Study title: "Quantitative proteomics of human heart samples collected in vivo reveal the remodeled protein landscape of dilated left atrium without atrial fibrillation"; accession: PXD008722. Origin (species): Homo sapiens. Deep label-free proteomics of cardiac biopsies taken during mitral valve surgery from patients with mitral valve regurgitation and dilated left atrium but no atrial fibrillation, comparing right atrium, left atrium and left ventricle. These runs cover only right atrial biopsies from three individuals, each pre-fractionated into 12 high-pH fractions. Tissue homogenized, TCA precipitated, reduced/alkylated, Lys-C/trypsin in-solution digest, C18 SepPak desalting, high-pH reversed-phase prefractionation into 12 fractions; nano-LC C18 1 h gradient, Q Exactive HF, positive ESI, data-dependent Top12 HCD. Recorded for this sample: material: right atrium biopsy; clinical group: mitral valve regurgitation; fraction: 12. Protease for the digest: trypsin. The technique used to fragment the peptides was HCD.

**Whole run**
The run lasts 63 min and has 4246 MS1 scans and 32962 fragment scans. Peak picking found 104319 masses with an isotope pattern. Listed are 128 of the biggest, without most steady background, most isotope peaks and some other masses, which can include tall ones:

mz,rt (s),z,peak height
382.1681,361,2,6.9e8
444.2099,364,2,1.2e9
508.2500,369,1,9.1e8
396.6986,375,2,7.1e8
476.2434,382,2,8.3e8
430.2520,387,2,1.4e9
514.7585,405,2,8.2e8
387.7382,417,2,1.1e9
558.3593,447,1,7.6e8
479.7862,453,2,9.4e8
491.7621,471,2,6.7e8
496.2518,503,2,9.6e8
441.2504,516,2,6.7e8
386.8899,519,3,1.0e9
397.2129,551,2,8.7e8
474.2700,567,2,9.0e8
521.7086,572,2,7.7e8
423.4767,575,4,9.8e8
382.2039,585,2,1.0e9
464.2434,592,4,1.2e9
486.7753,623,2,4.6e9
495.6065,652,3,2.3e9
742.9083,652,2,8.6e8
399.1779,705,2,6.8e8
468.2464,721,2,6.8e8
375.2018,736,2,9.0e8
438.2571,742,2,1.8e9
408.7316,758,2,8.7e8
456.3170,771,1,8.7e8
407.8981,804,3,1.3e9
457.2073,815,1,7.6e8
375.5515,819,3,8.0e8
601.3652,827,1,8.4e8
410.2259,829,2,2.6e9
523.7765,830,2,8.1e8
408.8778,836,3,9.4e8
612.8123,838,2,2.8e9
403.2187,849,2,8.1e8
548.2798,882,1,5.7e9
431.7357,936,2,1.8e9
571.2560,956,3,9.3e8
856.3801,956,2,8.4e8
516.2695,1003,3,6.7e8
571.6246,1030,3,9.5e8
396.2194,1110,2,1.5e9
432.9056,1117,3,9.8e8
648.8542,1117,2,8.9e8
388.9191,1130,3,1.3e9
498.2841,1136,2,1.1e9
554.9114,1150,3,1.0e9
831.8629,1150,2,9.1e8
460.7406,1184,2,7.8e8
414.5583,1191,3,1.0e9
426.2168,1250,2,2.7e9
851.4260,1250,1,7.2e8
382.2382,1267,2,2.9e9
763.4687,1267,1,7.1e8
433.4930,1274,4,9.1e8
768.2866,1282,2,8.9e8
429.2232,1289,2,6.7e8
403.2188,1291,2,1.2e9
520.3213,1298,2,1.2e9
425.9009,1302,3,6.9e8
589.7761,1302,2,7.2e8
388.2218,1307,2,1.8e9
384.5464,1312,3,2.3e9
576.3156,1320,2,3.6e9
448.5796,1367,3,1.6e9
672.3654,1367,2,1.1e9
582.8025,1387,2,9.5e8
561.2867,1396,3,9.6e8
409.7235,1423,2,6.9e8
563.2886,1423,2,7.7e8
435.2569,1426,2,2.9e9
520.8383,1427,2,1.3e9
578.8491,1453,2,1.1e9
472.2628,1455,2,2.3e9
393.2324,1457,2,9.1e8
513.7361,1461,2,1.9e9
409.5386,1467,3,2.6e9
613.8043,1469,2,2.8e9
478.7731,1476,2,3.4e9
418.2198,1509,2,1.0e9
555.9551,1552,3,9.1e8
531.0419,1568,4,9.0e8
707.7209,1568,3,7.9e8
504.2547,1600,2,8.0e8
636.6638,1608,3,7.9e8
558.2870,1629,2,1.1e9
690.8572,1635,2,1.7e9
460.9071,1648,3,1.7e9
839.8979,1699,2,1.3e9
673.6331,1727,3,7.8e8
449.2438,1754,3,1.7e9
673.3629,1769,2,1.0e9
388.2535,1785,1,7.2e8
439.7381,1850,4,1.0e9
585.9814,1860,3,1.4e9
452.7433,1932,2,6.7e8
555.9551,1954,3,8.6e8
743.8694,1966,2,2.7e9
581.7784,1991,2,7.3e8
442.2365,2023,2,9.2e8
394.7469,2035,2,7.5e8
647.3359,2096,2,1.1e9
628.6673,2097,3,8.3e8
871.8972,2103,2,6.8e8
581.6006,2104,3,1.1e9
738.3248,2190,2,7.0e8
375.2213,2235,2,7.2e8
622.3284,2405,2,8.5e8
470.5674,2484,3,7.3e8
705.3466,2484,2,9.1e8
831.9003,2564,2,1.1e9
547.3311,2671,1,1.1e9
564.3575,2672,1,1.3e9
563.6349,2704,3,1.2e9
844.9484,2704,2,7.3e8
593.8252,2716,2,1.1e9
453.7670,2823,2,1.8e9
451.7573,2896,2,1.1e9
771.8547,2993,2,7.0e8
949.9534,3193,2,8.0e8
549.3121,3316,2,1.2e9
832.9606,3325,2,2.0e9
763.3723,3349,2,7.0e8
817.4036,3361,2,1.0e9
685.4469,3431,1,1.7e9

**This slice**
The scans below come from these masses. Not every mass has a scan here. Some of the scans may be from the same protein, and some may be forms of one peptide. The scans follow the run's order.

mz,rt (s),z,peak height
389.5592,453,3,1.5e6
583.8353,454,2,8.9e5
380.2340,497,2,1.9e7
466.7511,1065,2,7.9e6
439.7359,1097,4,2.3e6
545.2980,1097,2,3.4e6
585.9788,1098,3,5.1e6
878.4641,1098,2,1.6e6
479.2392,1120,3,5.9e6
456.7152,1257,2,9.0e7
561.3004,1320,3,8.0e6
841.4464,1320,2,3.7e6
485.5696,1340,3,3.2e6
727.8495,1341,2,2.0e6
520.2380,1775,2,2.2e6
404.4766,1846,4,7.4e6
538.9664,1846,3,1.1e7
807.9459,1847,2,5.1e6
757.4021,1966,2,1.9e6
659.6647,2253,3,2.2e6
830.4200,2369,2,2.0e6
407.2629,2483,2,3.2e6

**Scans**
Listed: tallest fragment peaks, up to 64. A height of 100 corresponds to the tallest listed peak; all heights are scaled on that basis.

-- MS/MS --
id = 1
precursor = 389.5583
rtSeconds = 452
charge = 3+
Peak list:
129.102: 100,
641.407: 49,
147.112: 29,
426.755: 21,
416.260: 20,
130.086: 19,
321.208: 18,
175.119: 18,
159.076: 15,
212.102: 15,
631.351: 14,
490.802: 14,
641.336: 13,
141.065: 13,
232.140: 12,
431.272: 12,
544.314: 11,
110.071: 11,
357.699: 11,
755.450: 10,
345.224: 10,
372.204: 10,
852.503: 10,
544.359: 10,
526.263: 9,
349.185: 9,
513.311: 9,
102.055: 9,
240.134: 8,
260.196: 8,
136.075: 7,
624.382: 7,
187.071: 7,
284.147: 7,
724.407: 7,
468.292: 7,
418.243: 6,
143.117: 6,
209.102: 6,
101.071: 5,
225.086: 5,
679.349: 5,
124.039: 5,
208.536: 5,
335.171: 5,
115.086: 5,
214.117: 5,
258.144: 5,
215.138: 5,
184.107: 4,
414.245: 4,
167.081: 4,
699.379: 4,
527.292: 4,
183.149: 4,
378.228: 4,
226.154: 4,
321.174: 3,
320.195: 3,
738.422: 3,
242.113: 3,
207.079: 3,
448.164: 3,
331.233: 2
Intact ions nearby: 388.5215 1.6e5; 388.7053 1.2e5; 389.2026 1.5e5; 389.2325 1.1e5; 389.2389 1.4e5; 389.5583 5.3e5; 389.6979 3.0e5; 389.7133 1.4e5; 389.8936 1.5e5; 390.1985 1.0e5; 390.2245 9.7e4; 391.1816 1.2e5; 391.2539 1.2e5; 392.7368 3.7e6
Top candidate: GEKPNPLRQK - almost certain, 99%
Peaks accounted for:
imm(Q)	101.07
imm(E)	102.06
y1-H2O	129.10
y1-NH3	130.09
y1	147.11
a2	159.08
b2	187.07
y2-NH3	258.14
y5++	321.21
y6++	378.23
y3-NH3	414.25
y7-NH3++	418.24
y7++	426.76
y3	431.27
y8++	490.80
b5	526.26
y4	544.36
y5-NH3	624.38
y5	641.41
y6-NH3	738.42
y6	755.45
y7	852.50

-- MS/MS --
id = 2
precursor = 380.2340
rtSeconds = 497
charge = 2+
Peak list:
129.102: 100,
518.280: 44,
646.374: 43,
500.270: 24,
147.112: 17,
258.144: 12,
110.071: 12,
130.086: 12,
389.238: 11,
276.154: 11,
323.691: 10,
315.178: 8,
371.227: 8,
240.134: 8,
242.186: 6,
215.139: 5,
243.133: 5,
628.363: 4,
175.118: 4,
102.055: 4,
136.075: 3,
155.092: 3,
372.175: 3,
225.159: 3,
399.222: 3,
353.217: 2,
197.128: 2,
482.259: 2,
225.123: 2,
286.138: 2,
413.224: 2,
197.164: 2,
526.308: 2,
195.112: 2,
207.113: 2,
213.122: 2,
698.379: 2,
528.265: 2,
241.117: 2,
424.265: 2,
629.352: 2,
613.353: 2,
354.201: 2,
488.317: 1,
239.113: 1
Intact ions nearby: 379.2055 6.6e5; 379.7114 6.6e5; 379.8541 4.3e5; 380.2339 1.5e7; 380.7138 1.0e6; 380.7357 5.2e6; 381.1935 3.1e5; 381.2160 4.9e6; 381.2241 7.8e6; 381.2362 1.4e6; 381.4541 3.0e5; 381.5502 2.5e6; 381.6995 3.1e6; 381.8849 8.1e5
Top candidate: LTGVLEK - about even, 45%; TLGVLEK - less likely, 30%
These differ by one swap of neighbours.
Peaks accounted for (top candidate):
imm(E)	102.06
y1-H2O	129.10
y1-NH3	130.09
y1	147.11
b2-H2O	197.13
b2	215.14
y2-H2O	258.14
y2	276.15
y6-NH3++	315.18
y6++	323.69
b4-H2O	353.22
b4	371.23
y3	389.24
internal GVLE	399.22
b6	613.35
y6-H2O	628.36
y6-NH3	629.35
y6	646.37

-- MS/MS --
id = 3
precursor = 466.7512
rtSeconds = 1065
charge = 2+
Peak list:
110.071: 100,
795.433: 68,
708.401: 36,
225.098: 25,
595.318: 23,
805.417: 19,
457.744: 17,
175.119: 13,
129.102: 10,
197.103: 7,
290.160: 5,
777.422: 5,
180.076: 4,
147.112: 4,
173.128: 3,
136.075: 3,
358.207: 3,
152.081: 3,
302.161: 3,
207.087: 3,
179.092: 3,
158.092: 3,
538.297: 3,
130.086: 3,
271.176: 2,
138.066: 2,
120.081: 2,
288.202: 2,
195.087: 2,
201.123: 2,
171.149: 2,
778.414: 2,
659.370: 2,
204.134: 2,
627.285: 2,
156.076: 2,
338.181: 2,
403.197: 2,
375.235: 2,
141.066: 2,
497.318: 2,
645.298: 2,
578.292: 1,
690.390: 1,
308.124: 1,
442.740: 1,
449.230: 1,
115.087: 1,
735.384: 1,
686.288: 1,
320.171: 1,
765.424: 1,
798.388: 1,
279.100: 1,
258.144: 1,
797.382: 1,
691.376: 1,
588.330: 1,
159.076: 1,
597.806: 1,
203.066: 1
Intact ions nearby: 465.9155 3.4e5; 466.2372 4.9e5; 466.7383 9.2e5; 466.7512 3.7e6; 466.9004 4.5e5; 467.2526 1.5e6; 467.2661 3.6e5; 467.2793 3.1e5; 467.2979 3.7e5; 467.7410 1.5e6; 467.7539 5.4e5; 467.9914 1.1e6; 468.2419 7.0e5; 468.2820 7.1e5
Top candidate: HSIGYSIR - almost certain, 99%
Peaks accounted for:
imm(H)	110.07
imm(Y)	136.08
y1-NH3	158.09
internal SI-CO	173.13
y1	175.12
a2	197.10
internal SI	201.12
b2-H2O	207.09
b2	225.10
internal SIG	258.14
y2-NH3	271.18
y2	288.20
internal GYS	308.12
b3-H2O	320.17
b3	338.18
y3-NH3	358.21
y3	375.24
parent-H2O++	457.74
y4	538.30
y5-NH3	578.29
y5	595.32
b6-H2O	627.29
b6	645.30
y6-H2O	690.39
y6-NH3	691.38
y6	708.40
y7-H2O	777.42
y7-NH3	778.41
y7	795.43

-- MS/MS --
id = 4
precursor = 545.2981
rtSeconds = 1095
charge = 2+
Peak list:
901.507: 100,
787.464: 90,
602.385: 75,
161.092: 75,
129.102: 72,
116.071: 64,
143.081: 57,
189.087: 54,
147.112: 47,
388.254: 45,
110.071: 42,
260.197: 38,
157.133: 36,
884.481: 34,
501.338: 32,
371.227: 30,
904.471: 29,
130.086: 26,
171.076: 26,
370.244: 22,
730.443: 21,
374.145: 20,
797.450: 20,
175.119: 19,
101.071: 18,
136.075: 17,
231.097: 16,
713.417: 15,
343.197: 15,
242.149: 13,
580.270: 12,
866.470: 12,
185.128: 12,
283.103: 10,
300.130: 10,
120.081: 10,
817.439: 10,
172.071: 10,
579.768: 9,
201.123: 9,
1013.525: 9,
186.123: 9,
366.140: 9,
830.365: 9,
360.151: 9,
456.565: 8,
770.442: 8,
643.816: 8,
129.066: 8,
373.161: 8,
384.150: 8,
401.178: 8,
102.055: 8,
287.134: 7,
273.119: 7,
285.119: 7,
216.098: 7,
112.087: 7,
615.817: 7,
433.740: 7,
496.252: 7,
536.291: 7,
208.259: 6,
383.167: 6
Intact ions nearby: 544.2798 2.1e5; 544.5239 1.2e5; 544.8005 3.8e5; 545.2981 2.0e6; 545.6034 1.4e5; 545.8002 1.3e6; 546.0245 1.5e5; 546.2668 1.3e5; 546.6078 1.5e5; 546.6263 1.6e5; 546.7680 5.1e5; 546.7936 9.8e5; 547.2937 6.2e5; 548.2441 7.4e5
Top candidate: STNGQTIQLK - almost certain, 99%
Peaks accounted for:
imm(Q)	101.07
y1-H2O	129.10
y1-NH3	130.09
y1	147.11
a2	161.09
b2-H2O	171.08
internal NG	172.07
b2	189.09
internal TN	216.10
internal IQ	242.15
y2	260.20
internal TNG	273.12
b3-H2O	285.12
internal GQT	287.13
internal NGQ	300.13
internal QTI	343.20
b4	360.15
y3-H2O	370.24
y3-NH3	371.23
y3	388.25
internal TNGQ	401.18
y4	501.34
parent-H2O++	536.29
y5	602.39
y6-NH3	713.42
y6	730.44
y7-NH3	770.44
y7	787.46
y8-NH3	884.48
y8	901.51

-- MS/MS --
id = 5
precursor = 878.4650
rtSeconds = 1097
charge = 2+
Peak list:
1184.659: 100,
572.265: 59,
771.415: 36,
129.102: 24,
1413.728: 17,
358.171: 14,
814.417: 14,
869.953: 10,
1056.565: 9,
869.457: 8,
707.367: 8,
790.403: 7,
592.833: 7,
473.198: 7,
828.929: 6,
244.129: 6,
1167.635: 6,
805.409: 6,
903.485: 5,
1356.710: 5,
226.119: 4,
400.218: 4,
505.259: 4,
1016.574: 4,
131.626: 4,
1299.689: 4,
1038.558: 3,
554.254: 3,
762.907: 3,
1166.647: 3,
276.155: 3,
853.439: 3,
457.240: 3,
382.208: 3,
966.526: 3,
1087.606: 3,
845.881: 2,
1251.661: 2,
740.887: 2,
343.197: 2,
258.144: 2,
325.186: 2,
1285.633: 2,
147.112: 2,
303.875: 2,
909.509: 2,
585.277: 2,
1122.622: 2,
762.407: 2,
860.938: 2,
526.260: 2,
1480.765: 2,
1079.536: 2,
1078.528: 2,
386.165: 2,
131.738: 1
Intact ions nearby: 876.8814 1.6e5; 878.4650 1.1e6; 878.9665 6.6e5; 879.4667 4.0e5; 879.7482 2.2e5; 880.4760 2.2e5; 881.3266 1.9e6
Top candidate: VDKGGDPALIRETQEK - almost certain, 99%
Peaks accounted for:
y1-H2O	129.10
y1	147.11
internal DK	244.13
y2-H2O	258.14
y2	276.16
b3-H2O	325.19
b3	343.20
internal DKGG	358.17
b4-H2O	382.21
b4	400.22
b5	457.24
y4	505.26
b6-H2O	554.25
b6	572.27
y10++	592.83
y13++	707.37
b14++	740.89
y14-H2O++	762.41
y14-NH3++	762.91
y14++	771.42
y6	790.40
b15++	805.41
y15++	828.93
b9	853.44
parent-H2O++	869.46
parent-NH3++	869.95
y7	903.49
b10	966.53
y8	1016.57
y9	1087.61
b11	1122.62
y10-H2O	1166.65
y10-NH3	1167.64
y10	1184.66
b12	1251.66
y11	1299.69
y12	1356.71
y13	1413.73
b14	1480.77

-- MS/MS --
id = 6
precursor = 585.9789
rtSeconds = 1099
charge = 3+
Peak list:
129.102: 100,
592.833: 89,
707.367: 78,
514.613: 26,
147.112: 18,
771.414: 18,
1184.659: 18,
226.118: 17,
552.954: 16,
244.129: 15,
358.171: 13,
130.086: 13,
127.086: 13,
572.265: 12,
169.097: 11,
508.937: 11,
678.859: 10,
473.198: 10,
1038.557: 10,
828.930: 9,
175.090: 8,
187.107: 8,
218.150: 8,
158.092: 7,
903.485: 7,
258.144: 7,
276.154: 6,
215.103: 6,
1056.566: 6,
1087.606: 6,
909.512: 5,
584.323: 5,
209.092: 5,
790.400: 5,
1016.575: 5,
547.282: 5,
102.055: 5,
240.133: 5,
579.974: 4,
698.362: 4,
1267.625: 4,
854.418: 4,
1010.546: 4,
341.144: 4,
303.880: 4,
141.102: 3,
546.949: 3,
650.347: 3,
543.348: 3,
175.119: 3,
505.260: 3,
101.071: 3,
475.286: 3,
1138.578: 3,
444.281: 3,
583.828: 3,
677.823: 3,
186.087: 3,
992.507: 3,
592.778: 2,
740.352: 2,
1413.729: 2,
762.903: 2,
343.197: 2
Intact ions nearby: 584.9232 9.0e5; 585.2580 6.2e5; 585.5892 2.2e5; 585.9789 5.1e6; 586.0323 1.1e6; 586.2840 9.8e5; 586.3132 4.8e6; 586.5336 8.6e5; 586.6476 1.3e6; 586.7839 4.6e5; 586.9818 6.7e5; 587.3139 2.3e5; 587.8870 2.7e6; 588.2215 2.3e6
The same neutral mass as scan 5, at another charge and at about the same time. Recurring here: scan 5's y8, y9, y10, y10++, y13, y13++, y14++ and y15++.
Top candidate: VDKGGDPALIRETQEK - almost certain, 99%
Peaks accounted for:
imm(Q)	101.07
imm(E)	102.06
y1-H2O	129.10
y1-NH3	130.09
internal PA-CO	141.10
y1	147.11
internal PA	169.10
a2	187.11
b2	215.10
y4-H2O++	244.13
y2-H2O	258.14
y2	276.15
internal GDPA	341.14
b3	343.20
internal DKGG	358.17
y4	505.26
y14+++	514.61
y15+++	552.95
b6	572.27
parent-H2O+++	579.97
y10-H2O++	583.83
y10-NH3++	584.32
y10++	592.83
y11++	650.35
y12++	678.86
y13-H2O++	698.36
y13++	707.37
b8	740.35
y14-NH3++	762.90
y14++	771.41
y6	790.40
y15++	828.93
y7	903.49
y8	1016.58
y9	1087.61
y10	1184.66
y13	1413.73

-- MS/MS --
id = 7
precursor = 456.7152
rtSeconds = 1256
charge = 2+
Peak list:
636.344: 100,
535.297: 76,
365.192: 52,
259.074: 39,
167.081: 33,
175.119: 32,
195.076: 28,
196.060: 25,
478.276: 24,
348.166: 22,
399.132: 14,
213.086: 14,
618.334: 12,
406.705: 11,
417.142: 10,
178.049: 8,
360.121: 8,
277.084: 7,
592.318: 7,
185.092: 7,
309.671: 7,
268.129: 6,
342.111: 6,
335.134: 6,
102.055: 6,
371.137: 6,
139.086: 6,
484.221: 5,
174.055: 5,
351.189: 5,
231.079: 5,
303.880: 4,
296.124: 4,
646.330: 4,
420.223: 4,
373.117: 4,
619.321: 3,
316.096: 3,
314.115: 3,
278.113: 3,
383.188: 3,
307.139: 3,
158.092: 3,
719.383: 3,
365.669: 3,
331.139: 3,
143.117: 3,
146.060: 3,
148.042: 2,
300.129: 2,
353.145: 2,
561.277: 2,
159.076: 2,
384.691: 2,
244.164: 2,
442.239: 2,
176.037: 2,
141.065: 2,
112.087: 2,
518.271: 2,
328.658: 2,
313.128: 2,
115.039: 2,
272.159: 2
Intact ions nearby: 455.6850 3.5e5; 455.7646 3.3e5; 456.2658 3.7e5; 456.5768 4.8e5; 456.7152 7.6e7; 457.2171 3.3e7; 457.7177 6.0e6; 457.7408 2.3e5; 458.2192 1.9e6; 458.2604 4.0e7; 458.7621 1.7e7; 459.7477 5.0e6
Top candidate: EM(ox)TGIW(kyn)R - about even, 55%; EM(ox)TGLW(kyn)R - less likely, 30%
Leucine and isoleucine cannot be told apart here.
Peaks accounted for (top candidate):
a1	102.06
imm(R-NH3)	112.09
internal TG-H2O	141.07
y1-NH3	158.09
internal TG	159.08
y1	175.12
b2-CH4SO	213.09
b2-H2O	259.07
internal TGI	272.16
b2	277.08
y5-H2O++	309.67
y2-NH3	348.17
b3-H2O	360.12
y2	365.19
y6-H2O++	383.19
b4-H2O	417.14
y3	478.28
y4-NH3	518.27
y4	535.30
y5-H2O	618.33
y5-NH3	619.32
y5	636.34
y6-CH4SO	719.38

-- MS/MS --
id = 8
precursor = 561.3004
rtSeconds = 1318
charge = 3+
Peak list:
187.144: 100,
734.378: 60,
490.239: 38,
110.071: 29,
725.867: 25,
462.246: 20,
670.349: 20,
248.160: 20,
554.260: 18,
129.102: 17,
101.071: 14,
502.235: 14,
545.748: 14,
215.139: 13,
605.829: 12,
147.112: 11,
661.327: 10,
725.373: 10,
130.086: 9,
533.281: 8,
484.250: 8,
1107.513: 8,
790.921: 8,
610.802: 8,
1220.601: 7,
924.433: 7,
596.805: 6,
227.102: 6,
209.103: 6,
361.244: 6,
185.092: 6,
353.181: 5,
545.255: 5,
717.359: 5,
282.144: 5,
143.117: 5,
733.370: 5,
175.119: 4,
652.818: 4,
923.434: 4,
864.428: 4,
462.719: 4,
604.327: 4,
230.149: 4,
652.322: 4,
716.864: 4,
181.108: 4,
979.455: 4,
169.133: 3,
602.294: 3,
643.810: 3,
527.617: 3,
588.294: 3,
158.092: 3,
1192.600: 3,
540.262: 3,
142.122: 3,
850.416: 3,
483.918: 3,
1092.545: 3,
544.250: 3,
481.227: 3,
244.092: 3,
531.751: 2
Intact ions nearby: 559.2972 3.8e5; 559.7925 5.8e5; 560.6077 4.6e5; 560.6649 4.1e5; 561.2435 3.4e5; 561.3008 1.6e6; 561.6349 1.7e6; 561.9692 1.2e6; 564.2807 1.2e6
Top candidate: TLQELRAHENEITK - almost certain, 99%
Peaks accounted for:
imm(Q)	101.07
imm(H)	110.07
y1-H2O	129.10
y1-NH3	130.09
y1	147.11
internal AH-CO	181.11
a2	187.14
internal AH	209.10
b2	215.14
y2-H2O	230.15
internal EN	244.09
y2	248.16
y3	361.24
y8-NH3++	462.72
y13+++	527.62
b10-NH3++	588.29
b10++	596.81
y5	604.33
y10++	605.83
b11-H2O++	652.32
b11-NH3++	652.82
b11++	661.33
y11++	670.35
y12-H2O++	725.37
y12-NH3++	725.87
y6	733.37
y12++	734.38
y13++	790.92
y8-NH3	924.43
b10	1192.60

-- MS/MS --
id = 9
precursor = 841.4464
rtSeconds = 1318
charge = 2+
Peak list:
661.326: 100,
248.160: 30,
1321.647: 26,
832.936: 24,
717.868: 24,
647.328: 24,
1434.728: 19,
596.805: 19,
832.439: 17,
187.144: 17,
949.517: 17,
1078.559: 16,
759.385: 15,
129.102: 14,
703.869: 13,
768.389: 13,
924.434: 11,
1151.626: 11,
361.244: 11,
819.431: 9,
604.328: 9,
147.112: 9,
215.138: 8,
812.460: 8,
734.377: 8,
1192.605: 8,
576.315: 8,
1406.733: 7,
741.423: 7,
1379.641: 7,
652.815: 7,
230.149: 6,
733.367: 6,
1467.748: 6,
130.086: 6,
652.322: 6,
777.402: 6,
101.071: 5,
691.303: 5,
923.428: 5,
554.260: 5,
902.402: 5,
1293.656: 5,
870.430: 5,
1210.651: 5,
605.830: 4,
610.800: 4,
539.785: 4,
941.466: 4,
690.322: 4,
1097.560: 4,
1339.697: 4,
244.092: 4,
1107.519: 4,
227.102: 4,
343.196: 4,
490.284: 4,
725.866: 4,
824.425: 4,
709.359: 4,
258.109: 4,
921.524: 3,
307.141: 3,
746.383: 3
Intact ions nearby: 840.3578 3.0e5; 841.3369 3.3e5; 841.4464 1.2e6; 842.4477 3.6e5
The same neutral mass as scan 8, in a different charge state and at about the same time. Shared peaks include scan 8's b11++, y1, y2, y3, y5, y6, y10++ and y12++.
Top candidate: TLQELRAHENEITK - almost certain, 99%
Peaks accounted for:
imm(Q)	101.07
y1-H2O	129.10
y1-NH3	130.09
y1	147.11
a2	187.14
b2	215.14
y2-H2O	230.15
internal EN	244.09
y2	248.16
internal QE	258.11
b3	343.20
y3	361.24
y4	490.28
b9++	539.79
b10++	596.81
y5	604.33
y10++	605.83
b11-H2O++	652.32
b11-NH3++	652.82
b11++	661.33
b12-NH3++	709.36
b12++	717.87
y12-NH3++	725.87
y6	733.37
y12++	734.38
b6	741.42
b13-H2O++	759.39
b13++	768.39
b7	812.46
parent-H2O++	832.44
parent-NH3++	832.94
y7	870.43
a8	921.52
y8-NH3	924.43
y8	941.47
b8	949.52
b9	1078.56
y9	1097.56
b10	1192.61
y10	1210.65
a11	1293.66
b11	1321.65
y11	1339.70
a12	1406.73
b12	1434.73
y12	1467.75

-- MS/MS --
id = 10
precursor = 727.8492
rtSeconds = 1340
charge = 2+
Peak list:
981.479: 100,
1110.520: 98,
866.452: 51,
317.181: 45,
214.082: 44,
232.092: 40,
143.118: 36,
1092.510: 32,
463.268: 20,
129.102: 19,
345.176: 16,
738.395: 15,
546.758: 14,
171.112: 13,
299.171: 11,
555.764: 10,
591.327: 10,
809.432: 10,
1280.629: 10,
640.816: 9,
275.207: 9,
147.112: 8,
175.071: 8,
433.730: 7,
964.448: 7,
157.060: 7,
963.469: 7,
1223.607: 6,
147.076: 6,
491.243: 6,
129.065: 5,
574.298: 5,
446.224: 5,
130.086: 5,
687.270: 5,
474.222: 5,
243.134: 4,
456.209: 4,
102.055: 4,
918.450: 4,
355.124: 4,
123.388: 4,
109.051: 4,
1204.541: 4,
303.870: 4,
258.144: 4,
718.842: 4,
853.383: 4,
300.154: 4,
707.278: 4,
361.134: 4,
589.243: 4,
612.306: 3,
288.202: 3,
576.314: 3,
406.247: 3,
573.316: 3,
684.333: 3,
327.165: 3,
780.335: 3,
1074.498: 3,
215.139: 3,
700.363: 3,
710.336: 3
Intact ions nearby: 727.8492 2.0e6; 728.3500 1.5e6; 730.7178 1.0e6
Top candidate: SSGIEN(deam)GAFQGMKK - almost certain, 99%
Peaks accounted for:
imm(E)	102.06
internal GA	129.07
y1-H2O	129.10
y1-NH3	130.09
internal GI-CO	143.12
a2	147.08
y1	147.11
b2-H2O	157.06
internal GI	171.11
b2	175.07
b3-H2O	214.08
internal IE-CO	215.14
b3	232.09
internal IE	243.13
internal SGI	258.14
y2	275.21
internal GIE	300.15
a4	317.18
b4-H2O	327.17
b4	345.18
y3	406.25
y8++	433.73
a5	446.22
b5-H2O	456.21
y4	463.27
b5	474.22
y9++	491.24
y10-H2O++	546.76
y10++	555.76
y5-NH3	574.30
b6	589.24
y5	591.33
y11++	612.31
y12++	640.82
y13++	684.33
parent-H2O++	718.84
y6	738.40
y7	809.43
y8	866.45
y9-NH3	964.45
y9	981.48
y10-H2O	1092.51
y10	1110.52
y11	1223.61
y12	1280.63

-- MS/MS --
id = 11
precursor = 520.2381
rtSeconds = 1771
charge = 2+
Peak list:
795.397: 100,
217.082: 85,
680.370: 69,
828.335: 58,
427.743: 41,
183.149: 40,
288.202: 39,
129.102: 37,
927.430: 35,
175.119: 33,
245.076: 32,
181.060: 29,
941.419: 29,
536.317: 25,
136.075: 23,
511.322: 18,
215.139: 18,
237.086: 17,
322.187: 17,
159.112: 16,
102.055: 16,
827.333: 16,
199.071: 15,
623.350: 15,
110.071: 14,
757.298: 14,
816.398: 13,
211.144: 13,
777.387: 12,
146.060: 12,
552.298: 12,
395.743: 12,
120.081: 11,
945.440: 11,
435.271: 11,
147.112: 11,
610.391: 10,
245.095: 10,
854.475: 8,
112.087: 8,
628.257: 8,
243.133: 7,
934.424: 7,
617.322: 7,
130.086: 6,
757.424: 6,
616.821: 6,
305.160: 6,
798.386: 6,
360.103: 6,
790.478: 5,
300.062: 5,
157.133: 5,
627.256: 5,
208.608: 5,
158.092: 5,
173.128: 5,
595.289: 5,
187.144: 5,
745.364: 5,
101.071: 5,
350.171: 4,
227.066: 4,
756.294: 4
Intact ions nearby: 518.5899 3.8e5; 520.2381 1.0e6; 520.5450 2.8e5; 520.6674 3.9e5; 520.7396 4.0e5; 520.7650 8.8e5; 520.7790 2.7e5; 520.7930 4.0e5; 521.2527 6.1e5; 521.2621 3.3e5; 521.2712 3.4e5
Top candidate: DEDGSTLFR - almost certain, 99%
Peaks accounted for:
imm(E)	102.06
imm(R-NH3)	112.09
imm(F)	120.08
y1-NH3	158.09
y1	175.12
a2	217.08
b2-H2O	227.07
b2	245.08
y2-NH3	305.16
y2	322.19
b3	360.10
y3	435.27
y4	536.32
y5	623.35
y6	680.37
y7-H2O	777.39
y7	795.40

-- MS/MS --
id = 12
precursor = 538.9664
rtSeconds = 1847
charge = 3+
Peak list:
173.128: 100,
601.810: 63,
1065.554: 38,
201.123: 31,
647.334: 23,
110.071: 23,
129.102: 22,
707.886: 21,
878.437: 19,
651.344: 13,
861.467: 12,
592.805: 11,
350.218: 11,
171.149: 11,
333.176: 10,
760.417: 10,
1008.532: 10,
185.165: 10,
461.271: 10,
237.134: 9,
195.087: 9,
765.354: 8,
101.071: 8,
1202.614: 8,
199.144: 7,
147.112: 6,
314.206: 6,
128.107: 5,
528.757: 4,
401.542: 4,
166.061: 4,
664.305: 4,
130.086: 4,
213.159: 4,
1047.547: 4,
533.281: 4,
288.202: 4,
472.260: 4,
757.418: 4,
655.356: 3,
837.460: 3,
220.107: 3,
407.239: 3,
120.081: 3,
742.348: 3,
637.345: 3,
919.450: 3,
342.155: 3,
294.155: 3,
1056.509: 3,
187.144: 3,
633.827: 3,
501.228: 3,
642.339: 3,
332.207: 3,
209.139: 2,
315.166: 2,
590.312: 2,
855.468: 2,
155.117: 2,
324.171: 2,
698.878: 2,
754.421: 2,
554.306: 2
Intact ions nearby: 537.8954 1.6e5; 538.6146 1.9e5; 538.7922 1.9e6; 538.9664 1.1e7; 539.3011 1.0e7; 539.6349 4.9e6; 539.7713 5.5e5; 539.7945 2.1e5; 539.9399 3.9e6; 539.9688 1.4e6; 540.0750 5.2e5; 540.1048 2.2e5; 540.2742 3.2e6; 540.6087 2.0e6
Top candidate: TVIVHGFTLGEKGEK - almost certain, 99%
Peaks accounted for:
imm(H)	110.07
imm(F)	120.08
y1-H2O	129.10
y1-NH3	130.09
y1	147.11
a2	173.13
internal VI-CO	185.17
internal HG	195.09
b2	201.12
internal VH-CO	209.14
internal VI	213.16
internal VH	237.13
internal VHG	294.16
b3	314.21
y3-H2O	315.17
y6++	324.17
y3	333.18
internal HGF	342.16
internal IVH	350.22
internal IVHG	407.24
y4	461.27
y13+++	472.26
y10++	533.28
y5	590.31
y11-H2O++	592.81
y11++	601.81
y12-H2O++	642.34
y6	647.33
y12++	651.34
y13-H2O++	698.88
y13++	707.89
b7	754.42
y14++	757.42
y7	760.42
b8-H2O	837.46
b8	855.47
y8	861.47
y9	1008.53
y10-H2O	1047.55
y10	1065.55
y11	1202.61

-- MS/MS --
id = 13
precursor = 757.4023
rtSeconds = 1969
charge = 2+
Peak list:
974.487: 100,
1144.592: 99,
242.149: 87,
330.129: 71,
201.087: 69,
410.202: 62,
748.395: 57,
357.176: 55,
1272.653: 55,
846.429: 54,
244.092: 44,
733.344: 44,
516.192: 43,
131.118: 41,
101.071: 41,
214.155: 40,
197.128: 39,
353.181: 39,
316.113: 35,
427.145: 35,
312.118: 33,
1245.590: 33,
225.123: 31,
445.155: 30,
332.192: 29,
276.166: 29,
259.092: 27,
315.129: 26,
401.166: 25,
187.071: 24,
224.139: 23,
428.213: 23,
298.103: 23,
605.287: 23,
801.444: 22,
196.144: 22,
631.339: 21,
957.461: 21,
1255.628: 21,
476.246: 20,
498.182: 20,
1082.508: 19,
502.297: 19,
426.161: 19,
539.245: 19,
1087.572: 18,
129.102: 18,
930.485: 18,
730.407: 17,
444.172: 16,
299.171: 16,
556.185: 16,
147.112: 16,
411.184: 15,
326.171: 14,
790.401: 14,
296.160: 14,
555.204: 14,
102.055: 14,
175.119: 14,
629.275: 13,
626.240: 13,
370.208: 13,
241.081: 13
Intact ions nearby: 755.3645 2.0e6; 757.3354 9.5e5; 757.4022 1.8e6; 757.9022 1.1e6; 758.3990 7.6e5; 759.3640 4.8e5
Top candidate: QLQGIQIQEAETR - almost certain, 99%
Peaks accounted for:
a1	101.07
imm(E)	102.06
y1	175.12
internal EA	201.09
a2	214.16
b2-H2O	224.14
b2-NH3	225.12
b2	242.15
y2	276.17
internal LQG	299.17
internal EAE-H2O	312.12
internal EAE	330.13
b3-NH3	353.18
b3	370.21
b4-NH3	410.20
y4	476.25
y5	605.29
y6	733.34
parent-H2O++	748.40
y7	846.43
y8-NH3	957.46
y8	974.49
y9	1087.57
y10	1144.59
y11-NH3	1255.63
y11	1272.65

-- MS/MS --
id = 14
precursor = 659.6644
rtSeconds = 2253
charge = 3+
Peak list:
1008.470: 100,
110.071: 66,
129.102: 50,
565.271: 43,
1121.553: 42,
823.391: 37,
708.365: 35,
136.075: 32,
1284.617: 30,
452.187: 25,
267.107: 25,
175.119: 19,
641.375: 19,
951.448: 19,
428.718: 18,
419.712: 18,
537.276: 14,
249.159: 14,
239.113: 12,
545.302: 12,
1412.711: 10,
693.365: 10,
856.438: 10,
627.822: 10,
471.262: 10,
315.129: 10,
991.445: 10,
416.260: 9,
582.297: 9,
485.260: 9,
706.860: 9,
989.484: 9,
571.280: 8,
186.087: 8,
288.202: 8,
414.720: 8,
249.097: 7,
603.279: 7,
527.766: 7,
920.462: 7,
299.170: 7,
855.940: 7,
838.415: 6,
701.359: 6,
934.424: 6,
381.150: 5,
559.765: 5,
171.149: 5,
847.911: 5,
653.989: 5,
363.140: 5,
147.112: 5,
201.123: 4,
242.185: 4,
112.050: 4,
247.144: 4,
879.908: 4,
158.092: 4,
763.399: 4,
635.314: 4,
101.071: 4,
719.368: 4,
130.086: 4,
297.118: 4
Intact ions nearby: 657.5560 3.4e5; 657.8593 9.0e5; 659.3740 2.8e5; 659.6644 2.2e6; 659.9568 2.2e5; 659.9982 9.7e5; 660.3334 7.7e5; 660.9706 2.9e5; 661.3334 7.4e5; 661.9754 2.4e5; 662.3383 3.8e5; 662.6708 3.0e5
Top candidate: HENAIKYLGQDYEQLR - almost certain, 99%
Peaks accounted for:
imm(Q)	101.07
imm(H)	110.07
imm(Y)	136.08
y1-NH3	158.09
y1	175.12
internal NA	186.09
a2	239.11
internal IK	242.19
b2-H2O	249.10
b2	267.11
y2	288.20
internal ENA-H2O	297.12
internal NAI	299.17
internal ENA	315.13
b3-H2O	363.14
b3	381.15
y3	416.26
b7-H2O++	419.71
b7++	428.72
b4	452.19
b8++	485.26
a5	537.28
y4	545.30
b5	565.27
b11++	635.31
parent-NH3+++	653.99
b6	693.37
y11++	706.86
y5	708.37
y12++	763.40
y6	823.39
b7-H2O	838.42
y14++	855.94
y14++ isotope	856.44
y15++	920.46
y7-NH3	934.42
y7	951.45
y8-NH3	991.45
y8	1008.47
y9	1121.55
y10	1284.62
y11	1412.71

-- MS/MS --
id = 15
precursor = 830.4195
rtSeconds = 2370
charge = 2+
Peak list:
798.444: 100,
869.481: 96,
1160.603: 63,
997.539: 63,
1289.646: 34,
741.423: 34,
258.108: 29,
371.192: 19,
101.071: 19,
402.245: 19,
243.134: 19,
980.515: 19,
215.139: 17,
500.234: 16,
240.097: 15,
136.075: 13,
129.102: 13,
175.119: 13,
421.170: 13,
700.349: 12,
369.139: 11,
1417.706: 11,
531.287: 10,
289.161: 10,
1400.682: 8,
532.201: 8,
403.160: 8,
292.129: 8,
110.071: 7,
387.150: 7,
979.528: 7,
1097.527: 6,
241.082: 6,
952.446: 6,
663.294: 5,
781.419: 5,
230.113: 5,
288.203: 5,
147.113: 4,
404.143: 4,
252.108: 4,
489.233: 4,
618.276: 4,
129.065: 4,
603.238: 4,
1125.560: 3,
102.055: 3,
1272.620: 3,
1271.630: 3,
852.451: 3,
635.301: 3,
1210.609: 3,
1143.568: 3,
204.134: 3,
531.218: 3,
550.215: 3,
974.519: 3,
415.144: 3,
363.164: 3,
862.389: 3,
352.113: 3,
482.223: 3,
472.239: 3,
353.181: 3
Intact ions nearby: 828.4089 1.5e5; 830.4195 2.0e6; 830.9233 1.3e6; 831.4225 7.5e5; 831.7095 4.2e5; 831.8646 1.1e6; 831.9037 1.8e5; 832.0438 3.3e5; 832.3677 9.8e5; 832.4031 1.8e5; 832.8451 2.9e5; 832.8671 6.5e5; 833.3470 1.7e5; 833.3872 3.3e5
Top candidate: IEQEYQAGPLELNR - almost certain, 99%
Peaks accounted for:
imm(Q)	101.07
imm(E)	102.06
internal AG	129.07
imm(Y)	136.08
y1	175.12
a2	215.14
internal EQ-CO	230.11
internal EQ-H2O	240.10
b2	243.13
internal EQ	258.11
y2	289.16
internal YQ	292.13
b3-H2O	353.18
internal YQA	363.16
internal EQE-H2O	369.14
b3	371.19
internal EQE	387.15
y3	402.25
internal QEY-H2O	403.16
internal QEY	421.17
a4	472.24
b4-H2O	482.22
b4	500.23
y4	531.29
internal EQEY	550.22
a5	635.30
b5	663.29
y12-H2O++	700.35
y6	741.42
y7-NH3	781.42
y7	798.44
y8-NH3	852.45
b7	862.39
y8	869.48
y9-H2O	979.53
y9-NH3	980.52
y9	997.54
y10-NH3	1143.57
y10	1160.60
y11-H2O	1271.63
y11-NH3	1272.62
y11	1289.65
y12-NH3	1400.68
y12	1417.71

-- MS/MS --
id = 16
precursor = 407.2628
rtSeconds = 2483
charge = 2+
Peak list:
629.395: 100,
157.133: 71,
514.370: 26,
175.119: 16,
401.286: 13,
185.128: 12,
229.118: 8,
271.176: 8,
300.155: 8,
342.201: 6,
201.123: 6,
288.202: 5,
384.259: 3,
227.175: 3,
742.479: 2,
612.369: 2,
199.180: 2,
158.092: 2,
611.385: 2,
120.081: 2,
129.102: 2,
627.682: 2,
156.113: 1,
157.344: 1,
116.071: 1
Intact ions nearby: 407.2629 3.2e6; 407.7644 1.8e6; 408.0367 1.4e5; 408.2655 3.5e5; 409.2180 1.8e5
Top candidate: AIDIILR - highly likely, 90%; ALDILIR - less likely, 10%
Leucine and isoleucine cannot be told apart here.
Peaks accounted for (top candidate):
a2	157.13
y1-NH3	158.09
y1	175.12
b2	185.13
internal II-CO	199.18
internal ID-CO	201.12
internal II	227.18
internal ID	229.12
y2-NH3	271.18
y2	288.20
b3	300.16
internal IDI	342.20
y3-NH3	384.26
y3	401.29
y4	514.37
y5-H2O	611.39
y5-NH3	612.37
y5	629.40
y6	742.48

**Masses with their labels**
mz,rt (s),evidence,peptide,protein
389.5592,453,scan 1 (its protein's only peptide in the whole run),GEKPNPLRQK,PAFAH1B2 (rests on one peptide)
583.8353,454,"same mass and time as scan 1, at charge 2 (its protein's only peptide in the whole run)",GEKPNPLRQK,PAFAH1B2 (rests on one peptide)
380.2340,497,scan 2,LTGVLEK (only a guess),-
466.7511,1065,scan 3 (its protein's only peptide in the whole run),HSIGYSIR,CDH5 (rests on one peptide)
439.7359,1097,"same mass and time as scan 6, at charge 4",VDKGGDPALIRETQEK,SARS1
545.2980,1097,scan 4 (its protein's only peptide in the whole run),STNGQTIQLK,OMD (rests on one peptide)
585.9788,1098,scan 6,VDKGGDPALIRETQEK,SARS1
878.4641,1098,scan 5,VDKGGDPALIRETQEK,SARS1
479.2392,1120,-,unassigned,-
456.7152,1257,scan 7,EM(ox)TGIW(kyn)R (I or L uncertain),CLIC4 (or a close relative)
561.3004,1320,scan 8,TLQELRAHENEITK,DCN
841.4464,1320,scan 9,TLQELRAHENEITK,DCN
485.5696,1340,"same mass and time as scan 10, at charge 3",SSGIEN(deam)GAFQGMKK,DCN
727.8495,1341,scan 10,SSGIEN(deam)GAFQGMKK,DCN
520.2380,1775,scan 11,DEDGSTLFR,TNKS1BP1
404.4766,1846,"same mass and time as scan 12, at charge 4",TVIVHGFTLGEKGEK,IARS2
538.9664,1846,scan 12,TVIVHGFTLGEKGEK,IARS2
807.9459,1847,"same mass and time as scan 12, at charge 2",TVIVHGFTLGEKGEK,IARS2
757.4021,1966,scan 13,QLQGIQIQEAETR,RABEP1
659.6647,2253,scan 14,HENAIKYLGQDYEQLR,CAPN1
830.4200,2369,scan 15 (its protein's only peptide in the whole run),IEQEYQAGPLELNR,MAN2B2 (rests on one peptide)
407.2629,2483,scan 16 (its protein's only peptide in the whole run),AIDIILR,OAS3 (or a close relative) (rests on one peptide)

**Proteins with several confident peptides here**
- Scans 8, 9 and 10: 2 peptides of Decorin (DCN, P07585). These scans cover residues 151-164 and 188-201 of its 359 residues.